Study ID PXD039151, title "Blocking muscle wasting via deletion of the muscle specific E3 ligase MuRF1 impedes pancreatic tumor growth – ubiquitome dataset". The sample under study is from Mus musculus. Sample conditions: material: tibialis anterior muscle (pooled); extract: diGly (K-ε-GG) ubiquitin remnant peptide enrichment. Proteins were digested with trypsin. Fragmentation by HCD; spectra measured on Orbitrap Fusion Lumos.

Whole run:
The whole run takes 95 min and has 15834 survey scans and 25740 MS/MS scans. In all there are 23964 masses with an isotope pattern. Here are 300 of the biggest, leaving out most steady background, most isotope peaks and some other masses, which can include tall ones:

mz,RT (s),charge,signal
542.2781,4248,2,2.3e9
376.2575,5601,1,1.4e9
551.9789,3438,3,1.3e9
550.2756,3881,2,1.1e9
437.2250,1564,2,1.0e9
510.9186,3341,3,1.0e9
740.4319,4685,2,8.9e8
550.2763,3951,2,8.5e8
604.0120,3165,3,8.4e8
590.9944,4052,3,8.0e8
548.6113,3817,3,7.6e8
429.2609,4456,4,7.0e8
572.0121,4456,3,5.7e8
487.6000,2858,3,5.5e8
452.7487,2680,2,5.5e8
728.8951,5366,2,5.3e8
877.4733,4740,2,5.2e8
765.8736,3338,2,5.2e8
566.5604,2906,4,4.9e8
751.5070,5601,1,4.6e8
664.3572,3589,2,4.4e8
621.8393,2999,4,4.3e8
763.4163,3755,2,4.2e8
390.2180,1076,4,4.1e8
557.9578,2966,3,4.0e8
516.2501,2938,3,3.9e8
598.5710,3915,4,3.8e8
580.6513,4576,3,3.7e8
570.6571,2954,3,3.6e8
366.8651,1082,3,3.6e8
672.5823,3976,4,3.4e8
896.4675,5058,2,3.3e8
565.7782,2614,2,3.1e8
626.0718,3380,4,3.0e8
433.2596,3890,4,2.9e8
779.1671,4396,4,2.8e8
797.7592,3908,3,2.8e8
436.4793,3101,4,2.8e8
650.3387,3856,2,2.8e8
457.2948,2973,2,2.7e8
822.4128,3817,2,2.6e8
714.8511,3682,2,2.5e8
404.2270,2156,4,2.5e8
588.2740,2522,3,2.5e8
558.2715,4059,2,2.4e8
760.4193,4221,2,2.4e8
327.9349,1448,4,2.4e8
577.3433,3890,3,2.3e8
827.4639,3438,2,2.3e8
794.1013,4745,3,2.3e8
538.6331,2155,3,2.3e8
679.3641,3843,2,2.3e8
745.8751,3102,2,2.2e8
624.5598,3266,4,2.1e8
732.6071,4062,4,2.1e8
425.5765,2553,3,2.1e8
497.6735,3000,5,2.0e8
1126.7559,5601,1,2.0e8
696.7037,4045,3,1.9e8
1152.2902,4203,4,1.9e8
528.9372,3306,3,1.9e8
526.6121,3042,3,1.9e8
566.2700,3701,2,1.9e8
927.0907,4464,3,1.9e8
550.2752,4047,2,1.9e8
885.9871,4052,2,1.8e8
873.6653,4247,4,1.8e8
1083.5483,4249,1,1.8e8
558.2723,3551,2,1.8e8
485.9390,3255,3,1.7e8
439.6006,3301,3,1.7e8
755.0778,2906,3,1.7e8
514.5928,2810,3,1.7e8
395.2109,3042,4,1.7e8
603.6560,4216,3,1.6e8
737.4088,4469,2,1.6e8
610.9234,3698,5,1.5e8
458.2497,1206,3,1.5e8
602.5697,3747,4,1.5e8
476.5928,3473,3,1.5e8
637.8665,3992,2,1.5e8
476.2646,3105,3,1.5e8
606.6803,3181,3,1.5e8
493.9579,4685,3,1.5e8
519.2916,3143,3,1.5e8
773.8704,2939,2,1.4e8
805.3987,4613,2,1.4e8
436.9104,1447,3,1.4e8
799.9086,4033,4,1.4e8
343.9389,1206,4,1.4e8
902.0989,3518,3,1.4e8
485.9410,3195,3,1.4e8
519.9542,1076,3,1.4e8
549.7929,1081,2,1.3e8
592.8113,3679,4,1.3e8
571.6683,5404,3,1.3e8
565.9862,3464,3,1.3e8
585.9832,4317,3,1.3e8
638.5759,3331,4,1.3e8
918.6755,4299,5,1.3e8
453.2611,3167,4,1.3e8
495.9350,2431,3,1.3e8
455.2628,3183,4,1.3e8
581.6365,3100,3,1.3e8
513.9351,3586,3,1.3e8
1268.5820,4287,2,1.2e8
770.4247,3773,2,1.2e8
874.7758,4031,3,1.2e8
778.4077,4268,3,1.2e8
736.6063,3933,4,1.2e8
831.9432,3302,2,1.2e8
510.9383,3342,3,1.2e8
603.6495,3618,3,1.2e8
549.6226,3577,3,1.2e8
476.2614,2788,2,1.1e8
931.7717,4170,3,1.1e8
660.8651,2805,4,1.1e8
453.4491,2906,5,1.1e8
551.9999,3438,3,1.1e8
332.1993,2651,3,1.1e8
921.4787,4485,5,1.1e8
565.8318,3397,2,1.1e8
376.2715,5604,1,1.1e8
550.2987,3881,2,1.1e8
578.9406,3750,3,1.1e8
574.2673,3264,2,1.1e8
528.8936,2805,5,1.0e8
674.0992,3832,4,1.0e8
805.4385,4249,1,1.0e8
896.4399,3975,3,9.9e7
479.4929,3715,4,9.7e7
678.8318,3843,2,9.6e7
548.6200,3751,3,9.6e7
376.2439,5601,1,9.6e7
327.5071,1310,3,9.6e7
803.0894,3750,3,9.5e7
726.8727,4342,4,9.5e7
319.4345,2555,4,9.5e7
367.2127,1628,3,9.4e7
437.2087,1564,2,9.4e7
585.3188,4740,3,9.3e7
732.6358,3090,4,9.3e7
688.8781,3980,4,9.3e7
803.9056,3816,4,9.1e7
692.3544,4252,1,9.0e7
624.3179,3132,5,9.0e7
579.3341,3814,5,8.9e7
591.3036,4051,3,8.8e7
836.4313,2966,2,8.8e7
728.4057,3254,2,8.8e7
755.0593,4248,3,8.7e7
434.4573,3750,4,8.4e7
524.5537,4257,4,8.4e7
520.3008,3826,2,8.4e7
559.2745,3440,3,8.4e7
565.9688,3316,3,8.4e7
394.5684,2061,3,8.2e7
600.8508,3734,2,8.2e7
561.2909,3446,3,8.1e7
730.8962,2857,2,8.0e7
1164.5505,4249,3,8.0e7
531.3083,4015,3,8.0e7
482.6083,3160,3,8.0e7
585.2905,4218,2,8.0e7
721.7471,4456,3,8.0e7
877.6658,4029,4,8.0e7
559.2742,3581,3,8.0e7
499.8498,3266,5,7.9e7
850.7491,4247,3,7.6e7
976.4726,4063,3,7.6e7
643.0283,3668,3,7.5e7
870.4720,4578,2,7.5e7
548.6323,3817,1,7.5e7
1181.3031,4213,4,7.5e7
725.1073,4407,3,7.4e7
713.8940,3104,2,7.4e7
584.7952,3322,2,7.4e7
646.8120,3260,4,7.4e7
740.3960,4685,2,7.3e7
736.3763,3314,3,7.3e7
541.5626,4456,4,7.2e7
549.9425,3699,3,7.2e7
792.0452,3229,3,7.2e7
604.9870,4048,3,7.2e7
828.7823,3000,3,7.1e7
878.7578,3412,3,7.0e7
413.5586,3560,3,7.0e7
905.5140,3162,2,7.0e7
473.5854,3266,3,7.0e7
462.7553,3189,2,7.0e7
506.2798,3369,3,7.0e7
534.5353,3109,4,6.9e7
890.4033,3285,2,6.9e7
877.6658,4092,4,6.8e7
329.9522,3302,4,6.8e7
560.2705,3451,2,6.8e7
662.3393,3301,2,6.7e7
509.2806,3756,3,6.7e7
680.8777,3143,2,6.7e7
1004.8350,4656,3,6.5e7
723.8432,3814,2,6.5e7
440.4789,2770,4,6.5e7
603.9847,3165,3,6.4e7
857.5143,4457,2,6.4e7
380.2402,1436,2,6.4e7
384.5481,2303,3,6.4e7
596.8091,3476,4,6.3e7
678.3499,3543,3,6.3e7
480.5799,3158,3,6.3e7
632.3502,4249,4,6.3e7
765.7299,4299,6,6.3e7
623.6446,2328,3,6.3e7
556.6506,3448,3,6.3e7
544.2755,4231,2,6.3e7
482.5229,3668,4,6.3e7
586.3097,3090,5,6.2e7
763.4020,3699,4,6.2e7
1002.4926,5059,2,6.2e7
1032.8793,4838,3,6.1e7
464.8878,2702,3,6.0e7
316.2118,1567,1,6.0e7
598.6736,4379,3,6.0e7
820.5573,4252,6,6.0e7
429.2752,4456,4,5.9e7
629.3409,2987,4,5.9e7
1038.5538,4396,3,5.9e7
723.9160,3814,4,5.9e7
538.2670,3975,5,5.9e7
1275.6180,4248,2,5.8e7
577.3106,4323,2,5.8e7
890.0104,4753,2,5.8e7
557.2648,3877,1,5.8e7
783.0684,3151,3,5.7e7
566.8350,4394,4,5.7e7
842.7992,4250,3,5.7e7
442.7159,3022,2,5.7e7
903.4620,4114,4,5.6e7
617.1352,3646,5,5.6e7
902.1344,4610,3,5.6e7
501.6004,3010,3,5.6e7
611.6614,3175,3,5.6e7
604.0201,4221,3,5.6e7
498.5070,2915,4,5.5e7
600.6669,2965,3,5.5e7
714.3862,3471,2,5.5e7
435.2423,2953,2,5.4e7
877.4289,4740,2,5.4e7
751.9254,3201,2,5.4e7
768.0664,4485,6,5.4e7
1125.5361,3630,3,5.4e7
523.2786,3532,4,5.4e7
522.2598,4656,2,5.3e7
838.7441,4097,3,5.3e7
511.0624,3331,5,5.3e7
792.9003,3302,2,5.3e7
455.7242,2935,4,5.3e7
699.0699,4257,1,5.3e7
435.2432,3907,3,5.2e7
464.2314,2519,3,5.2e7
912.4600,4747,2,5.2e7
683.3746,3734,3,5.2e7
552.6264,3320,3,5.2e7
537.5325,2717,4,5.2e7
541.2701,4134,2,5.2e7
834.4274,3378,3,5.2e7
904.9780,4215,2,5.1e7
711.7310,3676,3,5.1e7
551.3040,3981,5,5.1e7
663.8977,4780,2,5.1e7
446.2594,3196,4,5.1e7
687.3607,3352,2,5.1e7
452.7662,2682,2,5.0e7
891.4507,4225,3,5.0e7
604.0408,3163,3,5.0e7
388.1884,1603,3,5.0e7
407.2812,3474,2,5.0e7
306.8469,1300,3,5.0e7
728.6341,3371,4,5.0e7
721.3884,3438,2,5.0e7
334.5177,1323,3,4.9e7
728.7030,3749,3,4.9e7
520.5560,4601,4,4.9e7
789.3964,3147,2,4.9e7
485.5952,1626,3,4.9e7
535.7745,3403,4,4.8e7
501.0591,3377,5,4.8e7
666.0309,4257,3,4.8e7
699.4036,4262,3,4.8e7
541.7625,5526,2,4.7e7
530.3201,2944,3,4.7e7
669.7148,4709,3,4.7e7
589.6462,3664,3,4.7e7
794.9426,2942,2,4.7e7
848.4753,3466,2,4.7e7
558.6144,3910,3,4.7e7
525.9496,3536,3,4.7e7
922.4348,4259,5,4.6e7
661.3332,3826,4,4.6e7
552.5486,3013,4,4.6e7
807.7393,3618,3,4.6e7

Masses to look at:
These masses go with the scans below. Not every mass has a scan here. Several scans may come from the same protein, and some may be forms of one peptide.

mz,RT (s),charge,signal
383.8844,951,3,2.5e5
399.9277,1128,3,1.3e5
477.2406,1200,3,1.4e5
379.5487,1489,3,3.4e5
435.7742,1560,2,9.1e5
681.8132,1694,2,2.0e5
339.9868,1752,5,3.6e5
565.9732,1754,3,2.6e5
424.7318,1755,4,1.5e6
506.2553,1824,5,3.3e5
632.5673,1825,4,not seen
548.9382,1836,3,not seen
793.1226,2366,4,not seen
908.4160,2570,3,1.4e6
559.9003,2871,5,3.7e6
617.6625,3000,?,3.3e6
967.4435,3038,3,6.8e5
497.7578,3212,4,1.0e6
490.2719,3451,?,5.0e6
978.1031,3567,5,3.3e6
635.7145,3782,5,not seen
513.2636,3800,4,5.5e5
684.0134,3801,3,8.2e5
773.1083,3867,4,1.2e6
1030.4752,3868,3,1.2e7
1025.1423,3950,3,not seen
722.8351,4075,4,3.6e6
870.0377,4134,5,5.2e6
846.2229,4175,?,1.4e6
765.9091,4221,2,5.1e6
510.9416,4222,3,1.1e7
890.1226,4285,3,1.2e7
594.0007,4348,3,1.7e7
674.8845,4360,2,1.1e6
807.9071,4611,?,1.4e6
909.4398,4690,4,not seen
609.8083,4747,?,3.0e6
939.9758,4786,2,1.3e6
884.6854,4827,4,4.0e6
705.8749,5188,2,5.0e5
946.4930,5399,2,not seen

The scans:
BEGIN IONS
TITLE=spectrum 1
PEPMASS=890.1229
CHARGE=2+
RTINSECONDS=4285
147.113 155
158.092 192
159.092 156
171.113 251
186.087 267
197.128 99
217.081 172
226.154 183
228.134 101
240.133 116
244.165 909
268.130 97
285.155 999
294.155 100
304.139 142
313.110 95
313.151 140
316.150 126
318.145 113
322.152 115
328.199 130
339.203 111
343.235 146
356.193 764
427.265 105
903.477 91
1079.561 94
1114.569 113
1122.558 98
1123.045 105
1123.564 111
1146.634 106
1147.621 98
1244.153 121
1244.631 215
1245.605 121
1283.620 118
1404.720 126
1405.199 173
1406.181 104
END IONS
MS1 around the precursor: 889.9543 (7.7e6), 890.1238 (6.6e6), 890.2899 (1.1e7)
Best match: unknown

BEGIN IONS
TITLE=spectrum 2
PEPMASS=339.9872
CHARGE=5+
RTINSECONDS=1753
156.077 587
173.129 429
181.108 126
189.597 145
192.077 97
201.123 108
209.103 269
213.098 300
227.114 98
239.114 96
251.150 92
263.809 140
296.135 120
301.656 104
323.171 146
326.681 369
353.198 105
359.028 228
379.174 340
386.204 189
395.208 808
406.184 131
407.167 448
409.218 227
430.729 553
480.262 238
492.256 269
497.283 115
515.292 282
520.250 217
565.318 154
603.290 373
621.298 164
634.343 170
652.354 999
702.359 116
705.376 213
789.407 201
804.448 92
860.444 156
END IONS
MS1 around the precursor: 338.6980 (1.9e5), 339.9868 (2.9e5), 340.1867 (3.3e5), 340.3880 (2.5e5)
Best match: QGTHITVVAHSRPVGH
Reliability: 0.99
Protein: Pyruvate dehydrogenase E1 component subunit beta, mitochondrial (Pdhb, Q9D051)
Interpreted peaks: 156.077 (y1); 213.098 (y2); 409.218 (y4); 565.318 (y5); 652.354 (y6); 326.681 (y6(2+)); 789.407 (y7); 395.208 (y7(2+)); 263.809 (y7(3+)); 860.444 (y8); 430.729 (y8(2+)); 480.262 (y9(2+)); 634.343 (y6-H2O); 386.204 (y7-H2O(2+)); 406.184 (b4-H2O); 407.167 (b4-NH3); 520.250 (b5-NH3); 621.298 (b6-NH3); 173.129 (int TV-CO); 181.108 (int AH-CO); 201.123 (int TV); 209.103 (int AH); 239.114 (int TH); 251.150 (int HI); 296.135 (int GTH)

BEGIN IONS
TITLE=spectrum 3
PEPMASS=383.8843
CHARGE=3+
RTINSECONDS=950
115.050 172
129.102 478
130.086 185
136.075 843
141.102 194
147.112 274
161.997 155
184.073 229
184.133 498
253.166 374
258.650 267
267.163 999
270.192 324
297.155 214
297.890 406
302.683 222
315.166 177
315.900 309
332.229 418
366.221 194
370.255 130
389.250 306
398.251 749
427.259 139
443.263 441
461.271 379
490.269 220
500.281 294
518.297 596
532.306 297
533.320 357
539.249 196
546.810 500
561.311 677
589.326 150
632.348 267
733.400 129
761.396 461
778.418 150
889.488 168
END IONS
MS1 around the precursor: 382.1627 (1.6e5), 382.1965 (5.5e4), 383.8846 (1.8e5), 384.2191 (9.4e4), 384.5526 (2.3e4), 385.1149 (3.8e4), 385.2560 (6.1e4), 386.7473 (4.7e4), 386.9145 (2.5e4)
Best match: LRQYAEK(gg)K
Reliability: 0.99
Protein: Elongation factor 1-delta (Eef1d, P57776)
Interpreted peaks: 147.112 (y1); 389.250 (y2); 518.297 (y3); 589.326 (y4); 270.192 (b2); 398.251 (b3); 561.311 (b4); 632.348 (b5); 761.396 (b6); 129.102 (y1-H2O); 130.086 (y1-NH3); 500.281 (y3-H2O); 253.166 (b2-NH3); 370.255 (a3); 533.320 (a4); 733.400 (a6); 136.075 (Imm-Y)

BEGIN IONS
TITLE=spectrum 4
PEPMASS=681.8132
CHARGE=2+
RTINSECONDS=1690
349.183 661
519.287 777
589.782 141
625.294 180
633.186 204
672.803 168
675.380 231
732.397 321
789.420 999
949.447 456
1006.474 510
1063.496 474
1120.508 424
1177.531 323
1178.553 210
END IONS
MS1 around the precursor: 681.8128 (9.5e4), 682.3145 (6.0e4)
Best match: GGAGGGGC(cam)GGGVGISSR
Reliability: 0.99
Protein: Zinc finger protein 654 (Znf654, Q9DAU9)
Interpreted peaks: 349.183 (y3); 519.287 (y5); 675.380 (y7); 732.397 (y8); 789.420 (y9); 949.447 (y10); 1006.474 (y11); 1063.496 (y12); 1120.508 (y13); 1177.531 (y14); 672.803 (prec-H2O(2+))

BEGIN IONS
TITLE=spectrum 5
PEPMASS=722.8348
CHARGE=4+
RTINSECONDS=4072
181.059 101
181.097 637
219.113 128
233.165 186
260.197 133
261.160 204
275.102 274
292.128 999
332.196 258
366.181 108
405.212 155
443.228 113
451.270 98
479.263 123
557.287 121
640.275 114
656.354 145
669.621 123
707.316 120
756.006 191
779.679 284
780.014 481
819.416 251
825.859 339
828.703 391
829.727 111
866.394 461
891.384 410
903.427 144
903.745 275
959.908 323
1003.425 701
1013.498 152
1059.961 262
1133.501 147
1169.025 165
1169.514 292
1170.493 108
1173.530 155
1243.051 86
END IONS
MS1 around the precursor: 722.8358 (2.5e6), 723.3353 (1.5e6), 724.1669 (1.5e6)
Best match: YQLFAFISHMGTSTMC(cam)GHYVC(cam)HIK
Reliability: 0.99
Protein: Ubiquitin carboxyl-terminal hydrolase 5 (Usp5, P56399)
Interpreted peaks: 260.197 (y2); 557.287 (y4); 656.354 (y5); 819.416 (y6); 1013.498 (y8); 1173.530 (y9); 825.859 (y14(2+)); 891.384 (y15(2+)); 959.908 (y16(2+)); 640.275 (y16(3+)); 1003.425 (y17(2+)); 1059.961 (y18(2+)); 1133.501 (y19(2+)); 756.006 (y19(3+)); 1169.025 (y20(2+)); 779.679 (y20(3+)); 828.703 (y21(3+)); 866.394 (y22(3+)); 292.128 (b2); 405.212 (b3); 275.102 (b2-NH3); 219.113 (int FA); 233.165 (int LF-CO); 261.160 (int LF); 332.196 (int LFA); 366.181 (int FAF); 479.263 (int LFAF); 780.014 (y20(3+) M+1)

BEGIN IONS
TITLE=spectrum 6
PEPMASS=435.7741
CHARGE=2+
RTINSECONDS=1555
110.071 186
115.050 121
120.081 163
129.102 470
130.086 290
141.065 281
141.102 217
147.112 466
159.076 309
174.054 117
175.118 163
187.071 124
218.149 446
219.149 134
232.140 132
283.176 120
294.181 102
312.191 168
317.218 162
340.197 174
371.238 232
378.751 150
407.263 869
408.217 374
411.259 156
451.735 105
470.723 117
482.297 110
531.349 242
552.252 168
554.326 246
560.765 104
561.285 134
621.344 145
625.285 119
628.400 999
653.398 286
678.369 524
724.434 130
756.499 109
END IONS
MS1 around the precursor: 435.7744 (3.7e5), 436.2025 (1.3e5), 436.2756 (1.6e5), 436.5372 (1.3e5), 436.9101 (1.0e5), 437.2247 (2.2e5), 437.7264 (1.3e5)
Best match: K(gg)PTLVAK
Reliability: 0.99
Protein: Elongation factor 1-delta (Eef1d, P57776)
Interpreted peaks: 147.112 (y1); 218.149 (y2); 317.218 (y3); 531.349 (y5); 628.400 (y6); 340.197 (b2); 554.326 (b4); 653.398 (b5); 724.434 (b6); 129.102 (y1-H2O); 130.086 (y1-NH3); 294.181 (int PTL-H2O); 312.191 (int PTL); 411.259 (int PTLV); 482.297 (int PTLVA)

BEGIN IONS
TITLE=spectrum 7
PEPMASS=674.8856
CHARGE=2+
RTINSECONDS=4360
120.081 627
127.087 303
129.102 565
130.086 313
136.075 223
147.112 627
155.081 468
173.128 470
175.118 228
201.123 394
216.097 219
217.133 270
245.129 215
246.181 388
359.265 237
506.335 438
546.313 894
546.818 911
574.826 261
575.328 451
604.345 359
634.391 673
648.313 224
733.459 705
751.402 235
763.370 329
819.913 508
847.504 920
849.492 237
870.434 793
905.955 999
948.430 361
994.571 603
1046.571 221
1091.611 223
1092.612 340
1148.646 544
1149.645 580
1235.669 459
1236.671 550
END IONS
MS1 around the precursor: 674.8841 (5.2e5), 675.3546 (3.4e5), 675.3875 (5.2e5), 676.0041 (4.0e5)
Best match: ISGPFNVQFLVK
Reliability: 0.99
Protein: Carbamoyl-phosphate synthase [ammonia], mitochondrial (Cps1, Q8C196)
Interpreted peaks: 147.112 (y1); 246.181 (y2); 359.265 (y3); 506.335 (y4); 634.391 (y5); 733.459 (y6); 847.504 (y7); 994.571 (y8); 546.313 (y9(2+)); 1148.646 (y10); 574.826 (y10(2+)); 1235.669 (y11); 201.123 (b2); 129.102 (y1-H2O); 130.086 (y1-NH3); 173.128 (a2); 127.087 (int GP-CO); 155.081 (int GP); 217.133 (int PF-CO); 245.129 (int PF); 120.081 (Imm-F); 546.818 (y9(2+) M+1); 1149.645 (y10 M+1); 1236.671 (y11 M+1)

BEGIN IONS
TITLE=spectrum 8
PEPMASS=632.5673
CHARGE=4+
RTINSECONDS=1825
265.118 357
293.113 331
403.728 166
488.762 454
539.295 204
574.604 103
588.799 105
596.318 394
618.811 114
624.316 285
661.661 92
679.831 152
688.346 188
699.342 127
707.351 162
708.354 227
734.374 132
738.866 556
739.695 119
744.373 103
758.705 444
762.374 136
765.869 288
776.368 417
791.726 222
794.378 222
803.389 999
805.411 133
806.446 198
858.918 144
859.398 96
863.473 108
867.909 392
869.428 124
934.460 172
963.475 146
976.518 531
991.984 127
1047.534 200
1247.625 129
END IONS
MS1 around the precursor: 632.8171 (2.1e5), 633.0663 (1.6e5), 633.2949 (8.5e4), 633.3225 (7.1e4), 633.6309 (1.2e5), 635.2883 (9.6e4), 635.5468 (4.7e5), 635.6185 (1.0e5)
Best match: GPVGPHGPP(ox)GKDGTSGHP(ox)GPIGPP(ox)GPR
Reliability: 0.70
Protein: Collagen alpha-1(III) chain (Col3a1, P08121), if the peptide is right
Interpreted peaks: 539.295 (y5); 596.318 (y6); 806.446 (y8); 403.728 (y8(2+)); 863.473 (y9); 976.518 (y10); 488.762 (y10(2+)); 708.354 (y15(2+)); 765.869 (y16(2+)); 963.475 (y20(2+)); 991.984 (y21(2+)); 661.661 (y21(3+)); 707.351 (y22(3+)); 739.695 (y23(3+)); 758.705 (y24(3+)); 791.726 (y25(3+)); 869.428 (b10); 776.368 (b17(2+)); 574.604 (b19(3+)); 699.342 (y15-H2O(2+))

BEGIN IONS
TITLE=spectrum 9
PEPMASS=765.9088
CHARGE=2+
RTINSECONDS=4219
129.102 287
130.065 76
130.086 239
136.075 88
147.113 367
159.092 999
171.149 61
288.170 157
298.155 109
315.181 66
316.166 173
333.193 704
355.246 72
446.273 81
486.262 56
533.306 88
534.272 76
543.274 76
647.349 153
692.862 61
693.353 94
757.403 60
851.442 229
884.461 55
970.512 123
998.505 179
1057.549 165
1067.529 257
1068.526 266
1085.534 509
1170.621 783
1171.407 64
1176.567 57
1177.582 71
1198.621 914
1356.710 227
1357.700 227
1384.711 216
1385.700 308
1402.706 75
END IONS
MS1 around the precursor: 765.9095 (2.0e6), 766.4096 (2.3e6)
Best match: VVRYEGFFSLWK
Reliability: 0.99
Protein: Mitochondrial 2-oxoglutarate/malate carrier protein (Slc25a11, Q9CR62)
Interpreted peaks: 147.113 (y1); 333.193 (y2); 446.273 (y3); 533.306 (y4); 884.461 (y7); 1176.567 (y9); 355.246 (b3); 647.349 (b5); 851.442 (b7); 998.505 (b8); 1085.534 (b9); 543.274 (b9(2+)); 1198.621 (b10); 1384.711 (b11); 692.862 (b11(2+)); 129.102 (y1-H2O); 130.086 (y1-NH3); 315.181 (y2-H2O); 316.166 (y2-NH3); 1067.529 (b9-H2O); 1068.526 (b9-NH3); 534.272 (b9-H2O(2+)); 171.149 (a2); 970.512 (a8); 1057.549 (a9); 1170.621 (a10); 1356.710 (a11); 757.403 (prec-NH3(2+)); 136.075 (Imm-Y); 159.092 (Imm-W)

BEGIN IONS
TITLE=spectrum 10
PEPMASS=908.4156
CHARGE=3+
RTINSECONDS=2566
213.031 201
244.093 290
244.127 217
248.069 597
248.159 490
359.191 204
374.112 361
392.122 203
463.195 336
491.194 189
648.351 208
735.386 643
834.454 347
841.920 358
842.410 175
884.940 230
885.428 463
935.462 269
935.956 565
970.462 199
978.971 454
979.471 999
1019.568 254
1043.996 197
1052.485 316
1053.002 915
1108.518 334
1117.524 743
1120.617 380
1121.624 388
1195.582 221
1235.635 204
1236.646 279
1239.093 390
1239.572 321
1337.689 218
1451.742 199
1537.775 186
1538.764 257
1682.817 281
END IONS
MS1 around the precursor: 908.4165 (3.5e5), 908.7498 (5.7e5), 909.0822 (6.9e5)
Best match: SC(cam)SGVEFSTSGSSNTDTGKVSGTLETK
Reliability: 0.99
Protein: Non-selective voltage-gated ion channel VDAC2 (Vdac2, Q60930)
Interpreted peaks: 248.159 (y2); 648.351 (y6); 735.386 (y7); 834.454 (y8); 1019.568 (y10); 1120.617 (y11); 1235.635 (y12); 1537.775 (y15); 884.940 (y18(2+)); 935.462 (y19(2+)); 978.971 (y20(2+)); 1052.485 (y21(2+)); 248.069 (b2); 392.122 (b4); 491.194 (b5); 359.191 (y3-H2O); 970.462 (y20-NH3(2+)); 1043.996 (y21-NH3(2+)); 1108.518 (y22-NH3(2+)); 374.112 (b4-H2O); 463.195 (a5); 244.127 (int SGV); 935.956 (y19(2+) M+1); 979.471 (y20(2+) M+1); 1121.624 (y11 M+1); 1236.646 (y12 M+1)

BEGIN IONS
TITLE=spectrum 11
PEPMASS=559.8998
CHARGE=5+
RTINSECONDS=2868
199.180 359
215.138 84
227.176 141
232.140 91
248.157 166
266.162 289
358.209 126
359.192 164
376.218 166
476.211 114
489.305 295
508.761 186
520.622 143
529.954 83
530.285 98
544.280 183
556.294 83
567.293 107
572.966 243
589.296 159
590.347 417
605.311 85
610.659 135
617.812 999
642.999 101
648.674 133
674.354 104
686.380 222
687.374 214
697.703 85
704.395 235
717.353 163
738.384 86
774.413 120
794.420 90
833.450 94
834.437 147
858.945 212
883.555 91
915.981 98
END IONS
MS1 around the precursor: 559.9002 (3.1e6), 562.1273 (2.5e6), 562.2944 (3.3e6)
Best match: none found

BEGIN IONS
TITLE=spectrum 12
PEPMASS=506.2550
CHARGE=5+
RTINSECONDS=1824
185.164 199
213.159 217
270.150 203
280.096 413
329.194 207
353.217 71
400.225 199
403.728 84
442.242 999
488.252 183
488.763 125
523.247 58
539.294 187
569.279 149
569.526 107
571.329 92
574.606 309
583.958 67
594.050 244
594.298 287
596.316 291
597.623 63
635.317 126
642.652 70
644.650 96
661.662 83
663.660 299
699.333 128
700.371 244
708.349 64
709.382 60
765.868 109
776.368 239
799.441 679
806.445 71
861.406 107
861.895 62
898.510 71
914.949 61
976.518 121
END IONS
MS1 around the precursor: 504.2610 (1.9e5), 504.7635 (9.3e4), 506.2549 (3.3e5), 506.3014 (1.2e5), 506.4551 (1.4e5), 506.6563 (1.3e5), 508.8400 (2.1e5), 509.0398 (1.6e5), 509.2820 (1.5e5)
Best match: GPVGPHGPP(ox)GKDGTSGHP(ox)GPIGPP(ox)GPR
Reliability: 0.35
Protein: Collagen alpha-1(III) chain (Col3a1, P08121), if the peptide is right
Interpreted peaks: 329.194 (y3); 442.242 (y4); 539.294 (y5); 270.150 (y5(2+)); 596.316 (y6); 806.445 (y8); 403.728 (y8(2+)); 976.518 (y10); 488.763 (y10(2+)); 708.349 (y15(2+)); 765.868 (y16(2+)); 914.949 (y19(2+)); 642.652 (y20(3+)); 661.662 (y21(3+)); 776.368 (b17(2+)); 861.406 (b19(2+)); 574.606 (b19(3+)); 644.650 (b21(3+)); 663.660 (b22(3+)); 699.333 (b16-NH3(2+))

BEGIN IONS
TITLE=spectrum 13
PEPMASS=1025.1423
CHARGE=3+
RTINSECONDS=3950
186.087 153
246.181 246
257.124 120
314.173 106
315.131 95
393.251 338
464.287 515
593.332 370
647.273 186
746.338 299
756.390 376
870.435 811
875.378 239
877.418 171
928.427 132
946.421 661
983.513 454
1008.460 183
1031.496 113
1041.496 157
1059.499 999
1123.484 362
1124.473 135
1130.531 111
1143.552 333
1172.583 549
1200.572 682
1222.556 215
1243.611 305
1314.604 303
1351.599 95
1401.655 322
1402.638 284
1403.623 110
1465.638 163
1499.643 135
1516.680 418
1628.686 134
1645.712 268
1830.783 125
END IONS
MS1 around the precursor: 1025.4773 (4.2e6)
Best match: MKEEEVEALLAGQEDSNGC(cam)INYEAFVK
Reliability: 0.99
Protein: Myosin light chain 1/3, skeletal muscle isoform (Myl1, P05977)
Interpreted peaks: 246.181 (y2); 393.251 (y3); 464.287 (y4); 593.332 (y5); 756.390 (y6); 870.435 (y7); 983.513 (y8); 1143.552 (y9); 1200.572 (y10); 1314.604 (y11); 1401.655 (y12); 1516.680 (y13); 1645.712 (y14); 1830.783 (y16); 647.273 (b5); 746.338 (b6); 875.378 (b7); 946.421 (b8); 1059.499 (b9); 1172.583 (b10); 1243.611 (b11); 1499.643 (y13-NH3); 1628.686 (y14-NH3); 315.131 (b5-H2O(2+)); 1041.496 (b9-H2O); 928.427 (b17-H2O(2+)); 186.087 (int GQ); 257.124 (int AGQ); 314.173 (int EAL)
Probably mixed in: LKEAQNTC(cam)AMLTTFNEVDMSNIQEMR, charge 3, m/z 1025.47; its peaks: 877.418 (y7); 1008.460 (y8); 1123.484 (y9); 1222.556 (y10); 1351.599 (y11); 1465.638 (y12)

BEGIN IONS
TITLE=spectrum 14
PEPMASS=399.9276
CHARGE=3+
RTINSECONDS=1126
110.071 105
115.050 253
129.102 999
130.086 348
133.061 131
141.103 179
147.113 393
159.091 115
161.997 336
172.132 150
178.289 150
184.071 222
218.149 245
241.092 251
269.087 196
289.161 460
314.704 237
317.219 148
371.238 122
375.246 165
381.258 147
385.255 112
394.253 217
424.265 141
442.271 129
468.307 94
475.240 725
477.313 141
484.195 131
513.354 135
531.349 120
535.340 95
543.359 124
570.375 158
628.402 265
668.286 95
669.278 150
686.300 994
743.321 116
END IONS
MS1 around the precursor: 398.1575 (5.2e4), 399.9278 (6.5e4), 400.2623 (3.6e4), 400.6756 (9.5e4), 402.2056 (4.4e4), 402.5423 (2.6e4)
Against scan 6, the neutral mass is about 327.23 Da heavier. Shared peaks include scan 6's y1, y2, y3, y5 and y6.
Best match: KAK(gg)KPTLVAK
Reliability: 0.75
Other contenders: KAKK(gg)PTLVAK, probability 0.20
The fragments leave the site open.
Protein: Elongation factor 1-delta (Eef1d, P57776)
Interpreted peaks (top candidate): 147.113 (y1); 218.149 (y2); 317.219 (y3); 531.349 (y5); 628.402 (y6); 314.704 (y6(2+)); 535.340 (y9(2+)); 442.271 (b3); 570.375 (b4); 129.102 (y1-H2O); 130.086 (y1-NH3); 424.265 (b3-H2O); 394.253 (prec-NH3(3+))

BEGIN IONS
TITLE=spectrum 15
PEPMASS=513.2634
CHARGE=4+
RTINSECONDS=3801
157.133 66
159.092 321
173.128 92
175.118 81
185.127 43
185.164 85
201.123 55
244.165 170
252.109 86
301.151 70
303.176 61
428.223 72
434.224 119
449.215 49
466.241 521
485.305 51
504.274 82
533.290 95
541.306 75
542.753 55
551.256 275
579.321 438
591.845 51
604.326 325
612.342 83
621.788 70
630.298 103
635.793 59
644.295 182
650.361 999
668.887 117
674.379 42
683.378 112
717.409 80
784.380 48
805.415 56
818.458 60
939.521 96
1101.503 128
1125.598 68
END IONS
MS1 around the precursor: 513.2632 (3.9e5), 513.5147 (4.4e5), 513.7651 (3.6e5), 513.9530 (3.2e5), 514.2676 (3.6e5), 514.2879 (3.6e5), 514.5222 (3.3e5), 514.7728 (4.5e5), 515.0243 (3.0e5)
Best match: NHKWFATTDWIAIYQR
Reliability: 0.99
Protein: cAMP-dependent protein kinase catalytic subunit alpha (Prkaca, P05132)
Interpreted peaks: 175.118 (y1); 303.176 (y2); 466.241 (y3); 579.321 (y4); 650.361 (y5); 252.109 (b2); 784.380 (b6); 1101.503 (b9); 551.256 (b9(2+)); 644.295 (b10(2+)); 449.215 (y3-NH3); 157.133 (int IA-CO); 185.127 (int IA); 159.092 (Imm-W)

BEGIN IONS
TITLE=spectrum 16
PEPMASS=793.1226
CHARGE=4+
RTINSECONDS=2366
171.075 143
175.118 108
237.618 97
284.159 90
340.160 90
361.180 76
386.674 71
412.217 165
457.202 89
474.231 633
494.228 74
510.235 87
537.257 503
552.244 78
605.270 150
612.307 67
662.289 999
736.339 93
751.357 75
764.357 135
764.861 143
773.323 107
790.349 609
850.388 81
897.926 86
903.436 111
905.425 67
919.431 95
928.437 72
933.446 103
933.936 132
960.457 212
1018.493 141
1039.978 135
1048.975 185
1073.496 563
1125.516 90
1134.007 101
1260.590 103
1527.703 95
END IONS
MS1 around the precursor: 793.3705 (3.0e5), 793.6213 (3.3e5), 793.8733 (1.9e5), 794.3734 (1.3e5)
Best match: GGAGPP(ox)GPEGGKGPAGPP(ox)GPP(ox)GASGSP(ox)GLQGMP(ox)GER
Reliability: 0.35
Protein: Collagen alpha-1(III) chain (Col3a1, P08121), if the peptide is right
Interpreted peaks: 175.118 (y1); 361.180 (y3); 474.231 (y4); 237.618 (y4(2+)); 605.270 (y5); 662.289 (y6); 790.349 (y7); 903.436 (y8); 960.457 (y9); 1073.496 (y10); 537.257 (y10(2+)); 850.388 (y18(2+)); 340.160 (b5); 510.235 (b7); 736.339 (b9); 1260.590 (b16); 1527.703 (b19); 764.357 (b19(2+)); 897.926 (b22(2+)); 933.446 (b23(2+)); 1048.975 (b26(2+)); 1134.007 (b28(2+)); 457.202 (y4-NH3); 773.323 (y7-NH3); 386.674 (y7-H2O(2+)); 1039.978 (b26-H2O(2+)); 1125.516 (b28-NH3(2+)); 171.075 (int P(ox)G); 284.159 (int P(ox)GL); 412.217 (int P(ox)GLQ); 764.861 (b19(2+) M+1)

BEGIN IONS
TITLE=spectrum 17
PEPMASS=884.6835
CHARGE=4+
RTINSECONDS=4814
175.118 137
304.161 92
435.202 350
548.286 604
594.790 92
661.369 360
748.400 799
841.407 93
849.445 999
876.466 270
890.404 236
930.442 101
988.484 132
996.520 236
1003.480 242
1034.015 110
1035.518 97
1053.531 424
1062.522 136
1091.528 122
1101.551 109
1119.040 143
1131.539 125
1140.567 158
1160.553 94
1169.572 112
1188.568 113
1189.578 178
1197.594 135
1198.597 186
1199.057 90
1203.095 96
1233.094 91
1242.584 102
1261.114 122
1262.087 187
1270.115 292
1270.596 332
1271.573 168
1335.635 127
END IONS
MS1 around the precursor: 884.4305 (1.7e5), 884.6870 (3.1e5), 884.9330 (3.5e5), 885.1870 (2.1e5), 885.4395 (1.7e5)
Best match: unidentified
A peptide near this m/z would explain some peaks: KLSDQC(cam)TGLQGFLVFHSFGGGTGSGFTSLLMER, charge 4, m/z 884.43; its peaks: 175.118 (y1); 304.161 (y2); 435.202 (y3); 548.286 (y4); 661.369 (y5); 748.400 (y6); 849.445 (y7); 890.404 (b8); 996.520 (y8); 1131.539 (b10); 1140.567 (y10); 1188.568 (b11); 1197.594 (y11); 1335.635 (b12)

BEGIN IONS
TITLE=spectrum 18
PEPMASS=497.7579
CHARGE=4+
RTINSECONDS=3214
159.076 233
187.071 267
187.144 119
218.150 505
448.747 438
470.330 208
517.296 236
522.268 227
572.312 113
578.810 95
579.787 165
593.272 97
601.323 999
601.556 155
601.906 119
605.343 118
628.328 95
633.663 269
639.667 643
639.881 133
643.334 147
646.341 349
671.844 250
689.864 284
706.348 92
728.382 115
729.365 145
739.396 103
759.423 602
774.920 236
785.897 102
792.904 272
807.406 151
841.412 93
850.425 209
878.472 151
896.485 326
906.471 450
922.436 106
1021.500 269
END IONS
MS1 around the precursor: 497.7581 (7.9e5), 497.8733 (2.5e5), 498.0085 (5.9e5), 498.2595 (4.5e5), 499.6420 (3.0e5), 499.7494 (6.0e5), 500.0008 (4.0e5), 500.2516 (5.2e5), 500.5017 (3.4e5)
Best match: ADSGRYELTVHLEGLEAK
Reliability: 0.99
Protein: Myosin-binding protein H (Mybph, P70402)
Interpreted peaks: 218.150 (y2); 517.296 (y5); 646.341 (y6); 759.423 (y7); 896.485 (y8); 448.747 (y8(2+)); 605.343 (y11(2+)); 572.312 (y15(3+)); 601.323 (y16(3+)); 639.667 (y17(3+)); 187.071 (b2); 671.844 (b12(2+)); 628.328 (y6-H2O); 878.472 (y8-H2O); 159.076 (a2)

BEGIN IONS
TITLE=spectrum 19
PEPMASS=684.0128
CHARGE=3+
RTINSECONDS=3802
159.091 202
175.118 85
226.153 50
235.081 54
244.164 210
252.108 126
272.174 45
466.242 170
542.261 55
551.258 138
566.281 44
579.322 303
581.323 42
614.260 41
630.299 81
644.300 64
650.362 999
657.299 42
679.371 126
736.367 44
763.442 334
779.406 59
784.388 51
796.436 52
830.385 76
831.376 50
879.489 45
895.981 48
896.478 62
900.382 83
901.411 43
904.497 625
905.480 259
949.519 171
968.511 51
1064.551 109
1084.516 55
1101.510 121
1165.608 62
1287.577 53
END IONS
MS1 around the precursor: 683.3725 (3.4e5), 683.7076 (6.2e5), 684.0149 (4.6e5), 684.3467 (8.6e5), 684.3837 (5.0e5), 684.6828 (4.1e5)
The same neutral mass as scan 15, at another charge and at about the same time. Shared peaks include scan 15's b6, b9, b9(2+), b10(2+), y1, y3, y4 and y5.
Best match: NHKWFATTDWIAIYQR
Reliability: 0.99
Protein: cAMP-dependent protein kinase catalytic subunit alpha (Prkaca, P05132)
Interpreted peaks: 175.118 (y1); 466.242 (y3); 579.322 (y4); 650.362 (y5); 763.442 (y6); 949.519 (y7); 1064.551 (y8); 1165.608 (y9); 968.511 (y15(2+)); 252.108 (b2); 566.281 (b4); 784.388 (b6); 1101.510 (b9); 551.258 (b9(2+)); 1287.577 (b10); 644.300 (b10(2+)); 736.367 (b12(2+)); 235.081 (b2-NH3); 542.261 (b9-H2O(2+)); 159.091 (Imm-W)

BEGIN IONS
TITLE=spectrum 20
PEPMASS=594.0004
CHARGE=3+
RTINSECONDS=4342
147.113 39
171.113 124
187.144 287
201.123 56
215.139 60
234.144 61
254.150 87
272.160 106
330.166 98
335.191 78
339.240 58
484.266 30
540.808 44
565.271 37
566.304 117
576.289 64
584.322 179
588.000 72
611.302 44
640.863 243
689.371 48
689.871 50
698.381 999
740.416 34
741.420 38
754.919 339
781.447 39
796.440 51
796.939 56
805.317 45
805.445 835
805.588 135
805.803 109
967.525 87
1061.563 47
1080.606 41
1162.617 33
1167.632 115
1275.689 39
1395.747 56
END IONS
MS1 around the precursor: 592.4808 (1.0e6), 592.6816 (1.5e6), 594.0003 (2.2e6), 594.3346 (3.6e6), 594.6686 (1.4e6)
Best match: no peptide assigned

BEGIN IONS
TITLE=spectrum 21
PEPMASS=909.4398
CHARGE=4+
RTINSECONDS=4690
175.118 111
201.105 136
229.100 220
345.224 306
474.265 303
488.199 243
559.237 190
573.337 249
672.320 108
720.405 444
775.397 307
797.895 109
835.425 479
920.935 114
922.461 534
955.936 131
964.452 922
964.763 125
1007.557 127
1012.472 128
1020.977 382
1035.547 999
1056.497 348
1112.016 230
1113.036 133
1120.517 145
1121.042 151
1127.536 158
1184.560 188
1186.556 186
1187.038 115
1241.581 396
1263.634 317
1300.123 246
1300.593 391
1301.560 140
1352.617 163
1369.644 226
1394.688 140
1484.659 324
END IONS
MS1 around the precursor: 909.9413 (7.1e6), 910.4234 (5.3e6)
Best match: KIEFEQFLPMMQAISNNKDQGGYEDFVEGLR picked at isotope +1
Reliability: 0.55
Other contenders: KIEFEQFLPMMQ(deam)AISNNKDQGGYEDFVEGLR, probability 0.35
The 1 Da shift has two readings: isotope or deamidation.
Protein: Myosin light chain 1/3, skeletal muscle isoform (Myl1, P05977)
Interpreted peaks (top candidate): 175.118 (y1); 345.224 (y3); 474.265 (y4); 573.337 (y5); 720.405 (y6); 835.425 (y7); 1127.536 (y9); 1184.560 (y10); 1241.581 (y11); 1369.644 (y12); 1484.659 (y13); 920.935 (y16(2+)); 964.452 (y17(2+)); 1020.977 (y18(2+)); 1056.497 (y19(2+)); 1120.517 (y20(2+)); 1300.123 (y23(2+)); 775.397 (b6); 922.461 (b7); 1035.547 (b8); 1263.634 (b10); 1394.688 (b11); 1352.617 (y12-NH3); 955.936 (y17-NH3(2+)); 1012.472 (y18-NH3(2+)); 1112.016 (y20-NH3(2+)); 1007.557 (a8); 201.105 (int PM-CO); 229.100 (int PM); 488.199 (int PMMQ); 559.237 (int PMMQA); 672.320 (int PMMQAI)

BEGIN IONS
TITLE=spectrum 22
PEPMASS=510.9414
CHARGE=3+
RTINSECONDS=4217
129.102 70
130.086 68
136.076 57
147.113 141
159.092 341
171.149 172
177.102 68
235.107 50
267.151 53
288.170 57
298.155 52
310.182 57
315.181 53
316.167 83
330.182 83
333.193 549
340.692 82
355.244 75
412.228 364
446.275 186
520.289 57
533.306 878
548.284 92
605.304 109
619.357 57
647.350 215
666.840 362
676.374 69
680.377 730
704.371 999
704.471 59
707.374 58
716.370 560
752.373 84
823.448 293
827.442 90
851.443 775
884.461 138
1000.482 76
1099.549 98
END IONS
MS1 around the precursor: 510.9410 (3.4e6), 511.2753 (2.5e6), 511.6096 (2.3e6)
Same neutral mass as scan 9, in a different charge state and at about the same time. Recurring here: scan 9's b3, b5, b7, y1, y2, y3, y4 and y7.
Best match: VVRYEGFFSLWK
Reliability: 0.99
Protein: Mitochondrial 2-oxoglutarate/malate carrier protein (Slc25a11, Q9CR62)
Interpreted peaks: 147.113 (y1); 333.193 (y2); 446.275 (y3); 533.306 (y4); 680.377 (y5); 340.692 (y5(2+)); 827.442 (y6); 884.461 (y7); 666.840 (y10(2+)); 716.370 (y11(2+)); 355.244 (b3); 647.350 (b5); 704.371 (b6); 851.443 (b7); 129.102 (y1-H2O); 130.086 (y1-NH3); 315.181 (y2-H2O); 316.167 (y2-NH3); 707.374 (y11-H2O(2+)); 171.149 (a2); 619.357 (a5); 676.374 (a6); 823.448 (a7); 235.107 (int FS); 548.284 (int VRYE); 136.076 (Imm-Y); 159.092 (Imm-W)

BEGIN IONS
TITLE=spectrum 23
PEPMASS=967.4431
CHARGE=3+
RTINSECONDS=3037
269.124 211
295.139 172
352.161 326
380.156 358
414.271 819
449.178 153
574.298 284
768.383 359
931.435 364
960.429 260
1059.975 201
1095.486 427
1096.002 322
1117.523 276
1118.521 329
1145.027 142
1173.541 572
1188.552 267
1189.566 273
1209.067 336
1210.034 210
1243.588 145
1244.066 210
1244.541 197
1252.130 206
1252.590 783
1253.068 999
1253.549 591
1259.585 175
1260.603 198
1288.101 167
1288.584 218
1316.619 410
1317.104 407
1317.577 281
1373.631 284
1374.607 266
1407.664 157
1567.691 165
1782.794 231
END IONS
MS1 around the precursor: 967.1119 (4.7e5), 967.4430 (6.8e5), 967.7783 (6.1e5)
Best match: no reliable match

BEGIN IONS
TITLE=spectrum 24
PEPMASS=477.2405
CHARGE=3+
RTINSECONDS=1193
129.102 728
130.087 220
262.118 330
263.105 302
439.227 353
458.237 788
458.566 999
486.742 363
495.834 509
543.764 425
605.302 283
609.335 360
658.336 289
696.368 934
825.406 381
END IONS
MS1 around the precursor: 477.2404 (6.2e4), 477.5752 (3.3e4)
Best match: TK(gg)NFESGKNYK
Reliability: 0.99
Protein: Synaptosomal-associated protein 23 (Snap23, O09044)
Interpreted peaks: 609.335 (y5); 696.368 (y6); 825.406 (y7); 486.742 (y8(2+)); 543.764 (y9(2+)); 458.237 (b3); 605.302 (b4); 129.102 (y1-H2O); 130.087 (y1-NH3); 262.118 (int NF)

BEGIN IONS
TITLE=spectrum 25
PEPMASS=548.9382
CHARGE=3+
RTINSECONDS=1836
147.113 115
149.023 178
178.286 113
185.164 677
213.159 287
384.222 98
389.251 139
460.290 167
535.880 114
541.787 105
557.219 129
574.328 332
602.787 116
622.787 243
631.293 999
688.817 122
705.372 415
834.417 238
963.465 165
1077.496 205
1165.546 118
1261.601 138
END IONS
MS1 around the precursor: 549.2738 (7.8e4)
Best match: VLGNPSNEEMNAK(gg)K
Reliability: 0.99
Protein: Myosin light chain 1/3, skeletal muscle isoform (Myl1, P05977)
Interpreted peaks: 147.113 (y1); 389.251 (y2); 460.290 (y3); 574.328 (y4); 705.372 (y5); 834.417 (y6); 963.465 (y7); 1077.496 (y8); 1261.601 (y10); 631.293 (y10(2+)); 213.159 (b2); 384.222 (b4); 622.787 (y10-NH3(2+)); 185.164 (a2); 557.219 (int PSNEE)

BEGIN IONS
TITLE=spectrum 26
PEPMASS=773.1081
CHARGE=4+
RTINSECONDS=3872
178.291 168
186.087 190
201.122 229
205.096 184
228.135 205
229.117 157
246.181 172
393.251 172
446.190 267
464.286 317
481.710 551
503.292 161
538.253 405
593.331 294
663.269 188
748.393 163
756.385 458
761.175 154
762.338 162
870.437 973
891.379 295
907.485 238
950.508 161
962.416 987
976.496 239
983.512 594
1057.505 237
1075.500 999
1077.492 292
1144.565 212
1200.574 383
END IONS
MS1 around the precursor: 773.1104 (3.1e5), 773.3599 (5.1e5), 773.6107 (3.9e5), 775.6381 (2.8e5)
Compared with scan 13, this peptide measures about 16.00 Da heavier. Recurring here: scan 13's y2, y3, y4, y5, y6, y7, y8 and y10. Moved by the same mass: that scan's b5 to 663.269, b6 to 762.338, b7 to 891.379, b8 to 962.416, b9 to 1075.500.
Best match: M(ox)KEEEVEALLAGQEDSNGC(cam)INYEAFVK
Reliability: 0.99
Protein: Myosin light chain 1/3, skeletal muscle isoform (Myl1, P05977)
Interpreted peaks: 246.181 (y2); 393.251 (y3); 464.286 (y4); 593.331 (y5); 756.385 (y6); 870.437 (y7); 983.512 (y8); 1200.574 (y10); 663.269 (b5); 762.338 (b6); 891.379 (b7); 446.190 (b7(2+)); 962.416 (b8); 481.710 (b8(2+)); 1075.500 (b9); 538.253 (b9(2+)); 186.087 (int GQ); 201.122 (int EV-CO); 228.135 (int IN); 229.117 (int EV)

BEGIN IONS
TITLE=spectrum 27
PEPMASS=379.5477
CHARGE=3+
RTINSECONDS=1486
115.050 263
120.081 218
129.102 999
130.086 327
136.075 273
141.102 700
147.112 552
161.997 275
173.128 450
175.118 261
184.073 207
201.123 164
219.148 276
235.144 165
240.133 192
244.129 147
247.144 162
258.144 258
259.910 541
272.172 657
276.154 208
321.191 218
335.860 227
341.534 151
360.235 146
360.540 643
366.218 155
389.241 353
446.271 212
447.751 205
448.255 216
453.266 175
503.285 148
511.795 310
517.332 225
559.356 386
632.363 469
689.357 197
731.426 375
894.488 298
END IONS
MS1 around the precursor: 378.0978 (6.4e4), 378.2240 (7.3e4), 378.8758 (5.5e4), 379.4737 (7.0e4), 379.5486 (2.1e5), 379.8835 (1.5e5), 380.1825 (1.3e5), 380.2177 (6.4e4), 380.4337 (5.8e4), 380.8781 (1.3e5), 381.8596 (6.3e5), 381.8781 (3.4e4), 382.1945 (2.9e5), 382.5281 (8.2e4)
Best match: K(gg)YVDKLEK
Reliability: 0.99
Protein: Ubiquitin carboxyl-terminal hydrolase 5 (Usp5, P56399)
Interpreted peaks: 147.112 (y1); 276.154 (y2); 389.241 (y3); 517.332 (y4); 632.363 (y5); 731.426 (y6); 366.218 (y6(2+)); 894.488 (y7); 447.751 (y7(2+)); 129.102 (y1-H2O); 130.086 (y1-NH3); 258.144 (y2-H2O); 136.075 (Imm-Y); 448.255 (y7(2+) M+1)

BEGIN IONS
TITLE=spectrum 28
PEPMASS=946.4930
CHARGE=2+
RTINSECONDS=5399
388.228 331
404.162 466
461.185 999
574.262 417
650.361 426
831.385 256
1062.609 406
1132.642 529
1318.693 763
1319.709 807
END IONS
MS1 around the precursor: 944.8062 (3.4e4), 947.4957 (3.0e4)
Best match: C(pyrocam)LFGLGEALNAIYVVGGR
Reliability: 0.40
Protein: Kelch-like protein 40 (Klhl40, Q9D783), if the peptide is right
Interpreted peaks: 388.228 (y4); 650.361 (y6); 1132.642 (y11); 1318.693 (y13); 404.162 (b3); 461.185 (b4); 574.262 (b5); 831.385 (b8)

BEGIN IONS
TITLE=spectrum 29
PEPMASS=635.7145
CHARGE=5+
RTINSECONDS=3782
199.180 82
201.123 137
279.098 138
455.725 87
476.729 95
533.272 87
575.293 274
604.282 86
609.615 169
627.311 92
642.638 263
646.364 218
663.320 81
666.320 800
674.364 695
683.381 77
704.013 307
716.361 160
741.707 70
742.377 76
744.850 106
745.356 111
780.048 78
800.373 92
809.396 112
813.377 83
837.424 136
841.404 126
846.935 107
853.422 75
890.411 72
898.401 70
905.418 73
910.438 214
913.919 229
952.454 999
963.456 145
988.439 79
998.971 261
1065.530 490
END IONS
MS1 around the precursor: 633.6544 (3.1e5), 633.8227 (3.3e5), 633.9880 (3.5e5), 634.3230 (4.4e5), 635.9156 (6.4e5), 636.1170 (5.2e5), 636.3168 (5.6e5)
Best match: SARPYVYDLIAVSNHYGAMGVGHYTAYAK
Reliability: 0.99
Protein: Ubiquitin carboxyl-terminal hydrolase 4 (Usp4, P35123)
Interpreted peaks: 716.361 (y6); 853.422 (y7); 910.438 (y8); 455.725 (y8(2+)); 663.320 (y13(2+)); 744.850 (y14(2+)); 813.377 (y15(2+)); 913.919 (y17(2+)); 609.615 (y17(3+)); 963.456 (y18(2+)); 642.638 (y18(3+)); 998.971 (y19(2+)); 666.320 (y19(3+)); 704.013 (y20(3+)); 741.707 (y21(3+)); 780.048 (y22(3+)); 575.293 (b5); 674.364 (b6); 837.424 (b7); 952.454 (b8); 476.729 (b8(2+)); 1065.530 (b9); 533.272 (b9(2+)); 201.123 (y2-NH3); 646.364 (a6); 279.098 (int YD); 745.356 (y14(2+) M+1)

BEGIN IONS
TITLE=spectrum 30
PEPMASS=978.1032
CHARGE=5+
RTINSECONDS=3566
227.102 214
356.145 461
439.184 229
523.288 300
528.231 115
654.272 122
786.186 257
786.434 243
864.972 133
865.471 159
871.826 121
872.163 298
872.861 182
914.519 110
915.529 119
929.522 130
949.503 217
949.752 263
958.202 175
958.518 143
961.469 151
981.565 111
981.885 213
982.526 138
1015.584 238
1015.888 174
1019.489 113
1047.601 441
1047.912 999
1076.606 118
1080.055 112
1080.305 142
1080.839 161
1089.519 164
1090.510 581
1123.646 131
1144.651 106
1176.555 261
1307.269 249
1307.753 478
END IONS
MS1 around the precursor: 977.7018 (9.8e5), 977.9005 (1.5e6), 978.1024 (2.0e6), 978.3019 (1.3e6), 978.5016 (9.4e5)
Best match: none found

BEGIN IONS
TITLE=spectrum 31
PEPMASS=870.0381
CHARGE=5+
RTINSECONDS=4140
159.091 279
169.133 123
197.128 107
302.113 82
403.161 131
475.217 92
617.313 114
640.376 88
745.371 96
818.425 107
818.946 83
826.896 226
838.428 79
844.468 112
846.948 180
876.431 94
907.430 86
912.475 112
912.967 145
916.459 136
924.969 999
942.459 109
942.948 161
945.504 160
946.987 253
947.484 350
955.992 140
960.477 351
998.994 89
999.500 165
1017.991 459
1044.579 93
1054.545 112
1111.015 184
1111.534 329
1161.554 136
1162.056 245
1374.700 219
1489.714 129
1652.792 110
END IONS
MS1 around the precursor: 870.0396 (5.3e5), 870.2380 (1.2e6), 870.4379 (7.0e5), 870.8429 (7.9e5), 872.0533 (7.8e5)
Best match: no peptide assigned

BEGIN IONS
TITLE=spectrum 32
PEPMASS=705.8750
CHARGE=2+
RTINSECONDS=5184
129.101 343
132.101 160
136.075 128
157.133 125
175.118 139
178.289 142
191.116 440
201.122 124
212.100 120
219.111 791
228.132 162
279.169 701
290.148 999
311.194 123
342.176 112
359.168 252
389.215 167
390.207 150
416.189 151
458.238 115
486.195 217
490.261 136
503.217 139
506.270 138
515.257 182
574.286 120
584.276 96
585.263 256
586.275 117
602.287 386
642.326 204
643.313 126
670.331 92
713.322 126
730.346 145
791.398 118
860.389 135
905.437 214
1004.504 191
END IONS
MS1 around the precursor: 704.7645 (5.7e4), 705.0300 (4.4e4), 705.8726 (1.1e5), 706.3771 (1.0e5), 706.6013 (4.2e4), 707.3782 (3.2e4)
Best match: AFAISGPFNVQFL
Reliability: 0.99
Protein: Carbamoyl-phosphate synthase [ammonia], mitochondrial (Cps1, Q8C196)
Interpreted peaks: 132.101 (y1); 279.169 (y2); 219.111 (b2); 290.148 (b3); 490.261 (b5); 791.398 (b8); 905.437 (b9); 1004.504 (b10); 389.215 (y3-H2O); 191.116 (a2); 201.122 (int IS); 228.132 (int VQ); 342.176 (int NVQ); 359.168 (int PFN); 416.189 (int GPFN); 458.238 (int PFNV)

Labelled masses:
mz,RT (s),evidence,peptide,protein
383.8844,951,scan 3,LRQYAEK(gg)K,Eef1d
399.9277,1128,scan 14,KAK(gg)KPTLVAK (site uncertain),Eef1d
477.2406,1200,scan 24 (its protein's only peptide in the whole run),TK(gg)NFESGKNYK,Snap23 (rests on one peptide)
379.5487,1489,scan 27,K(gg)YVDKLEK,Usp5
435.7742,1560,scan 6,K(gg)PTLVAK,Eef1d
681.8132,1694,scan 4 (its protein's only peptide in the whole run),GGAGGGGC(cam)GGGVGISSR,Znf654 (rests on one peptide)
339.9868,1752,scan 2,QGTHITVVAHSRPVGH,Pdhb
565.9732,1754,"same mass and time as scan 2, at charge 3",QGTHITVVAHSRPVGH,Pdhb
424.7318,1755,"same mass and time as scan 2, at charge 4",QGTHITVVAHSRPVGH,Pdhb
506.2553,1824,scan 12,GPVGPHGPP(ox)GKDGTSGHP(ox)GPIGPP(ox)GPR (only a guess),"Col3a1, if the peptide is right"
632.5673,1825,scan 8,GPVGPHGPP(ox)GKDGTSGHP(ox)GPIGPP(ox)GPR (uncertain),"Col3a1, if the peptide is right"
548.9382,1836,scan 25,VLGNPSNEEMNAK(gg)K,Myl1
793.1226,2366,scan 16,GGAGPP(ox)GPEGGKGPAGPP(ox)GPP(ox)GASGSP(ox)GLQGMP(ox)GER (only a guess),"Col3a1, if the peptide is right"
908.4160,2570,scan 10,SC(cam)SGVEFSTSGSSNTDTGKVSGTLETK,Vdac2
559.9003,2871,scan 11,unlabelled,-
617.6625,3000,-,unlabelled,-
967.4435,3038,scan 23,unlabelled,-
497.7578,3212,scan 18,ADSGRYELTVHLEGLEAK,Mybph
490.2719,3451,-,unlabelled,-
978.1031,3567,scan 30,unlabelled,-
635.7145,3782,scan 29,SARPYVYDLIAVSNHYGAMGVGHYTAYAK,Usp4
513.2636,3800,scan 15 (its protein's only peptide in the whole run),NHKWFATTDWIAIYQR,Prkaca (rests on one peptide)
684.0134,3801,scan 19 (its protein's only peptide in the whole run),NHKWFATTDWIAIYQR,Prkaca (rests on one peptide)
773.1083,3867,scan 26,M(ox)KEEEVEALLAGQEDSNGC(cam)INYEAFVK,Myl1
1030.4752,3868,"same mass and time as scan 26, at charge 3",M(ox)KEEEVEALLAGQEDSNGC(cam)INYEAFVK,Myl1
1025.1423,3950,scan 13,MKEEEVEALLAGQEDSNGC(cam)INYEAFVK,Myl1
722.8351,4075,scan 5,YQLFAFISHMGTSTMC(cam)GHYVC(cam)HIK,Usp5
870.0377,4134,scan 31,unlabelled,-
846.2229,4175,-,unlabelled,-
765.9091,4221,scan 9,VVRYEGFFSLWK,Slc25a11
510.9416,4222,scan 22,VVRYEGFFSLWK,Slc25a11
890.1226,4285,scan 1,unlabelled,-
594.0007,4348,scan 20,unlabelled,-
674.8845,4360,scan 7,ISGPFNVQFLVK,Cps1
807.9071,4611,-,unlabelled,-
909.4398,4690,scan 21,KIEFEQFLPMMQAISNNKDQGGYEDFVEGLR picked at isotope +1 (uncertain),Myl1
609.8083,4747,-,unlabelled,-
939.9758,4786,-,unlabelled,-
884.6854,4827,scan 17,unlabelled,-
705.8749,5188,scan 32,AFAISGPFNVQFL,Cps1
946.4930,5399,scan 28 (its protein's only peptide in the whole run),C(pyrocam)LFGLGEALNAIYVVGGR (only a guess),"Klhl40, if the peptide is right (rests on one peptide)"

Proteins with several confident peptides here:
- Scans 3, 6 and 14: 3 peptides of Elongation factor 1-delta (Eef1d, P57776). These scans cover residues 179-195 of its 281 residues.
- Scans 5 and 27: 2 peptides of Ubiquitin carboxyl-terminal hydrolase 5 (Usp5, P56399). These scans cover residues 353-360 and 801-824 of its 858 residues.
- Scans 7 and 32: 2 peptides of Carbamoyl-phosphate synthase [ammonia], mitochondrial (Cps1, Q8C196). These scans cover residues 1233-1247 of its 1500 residues.
- Scans 13, 21, 25 and 26: 3 peptides of Myosin light chain 1/3, skeletal muscle isoform (Myl1, P05977). These scans cover residues 88-131 and 157-183 of its 188 residues.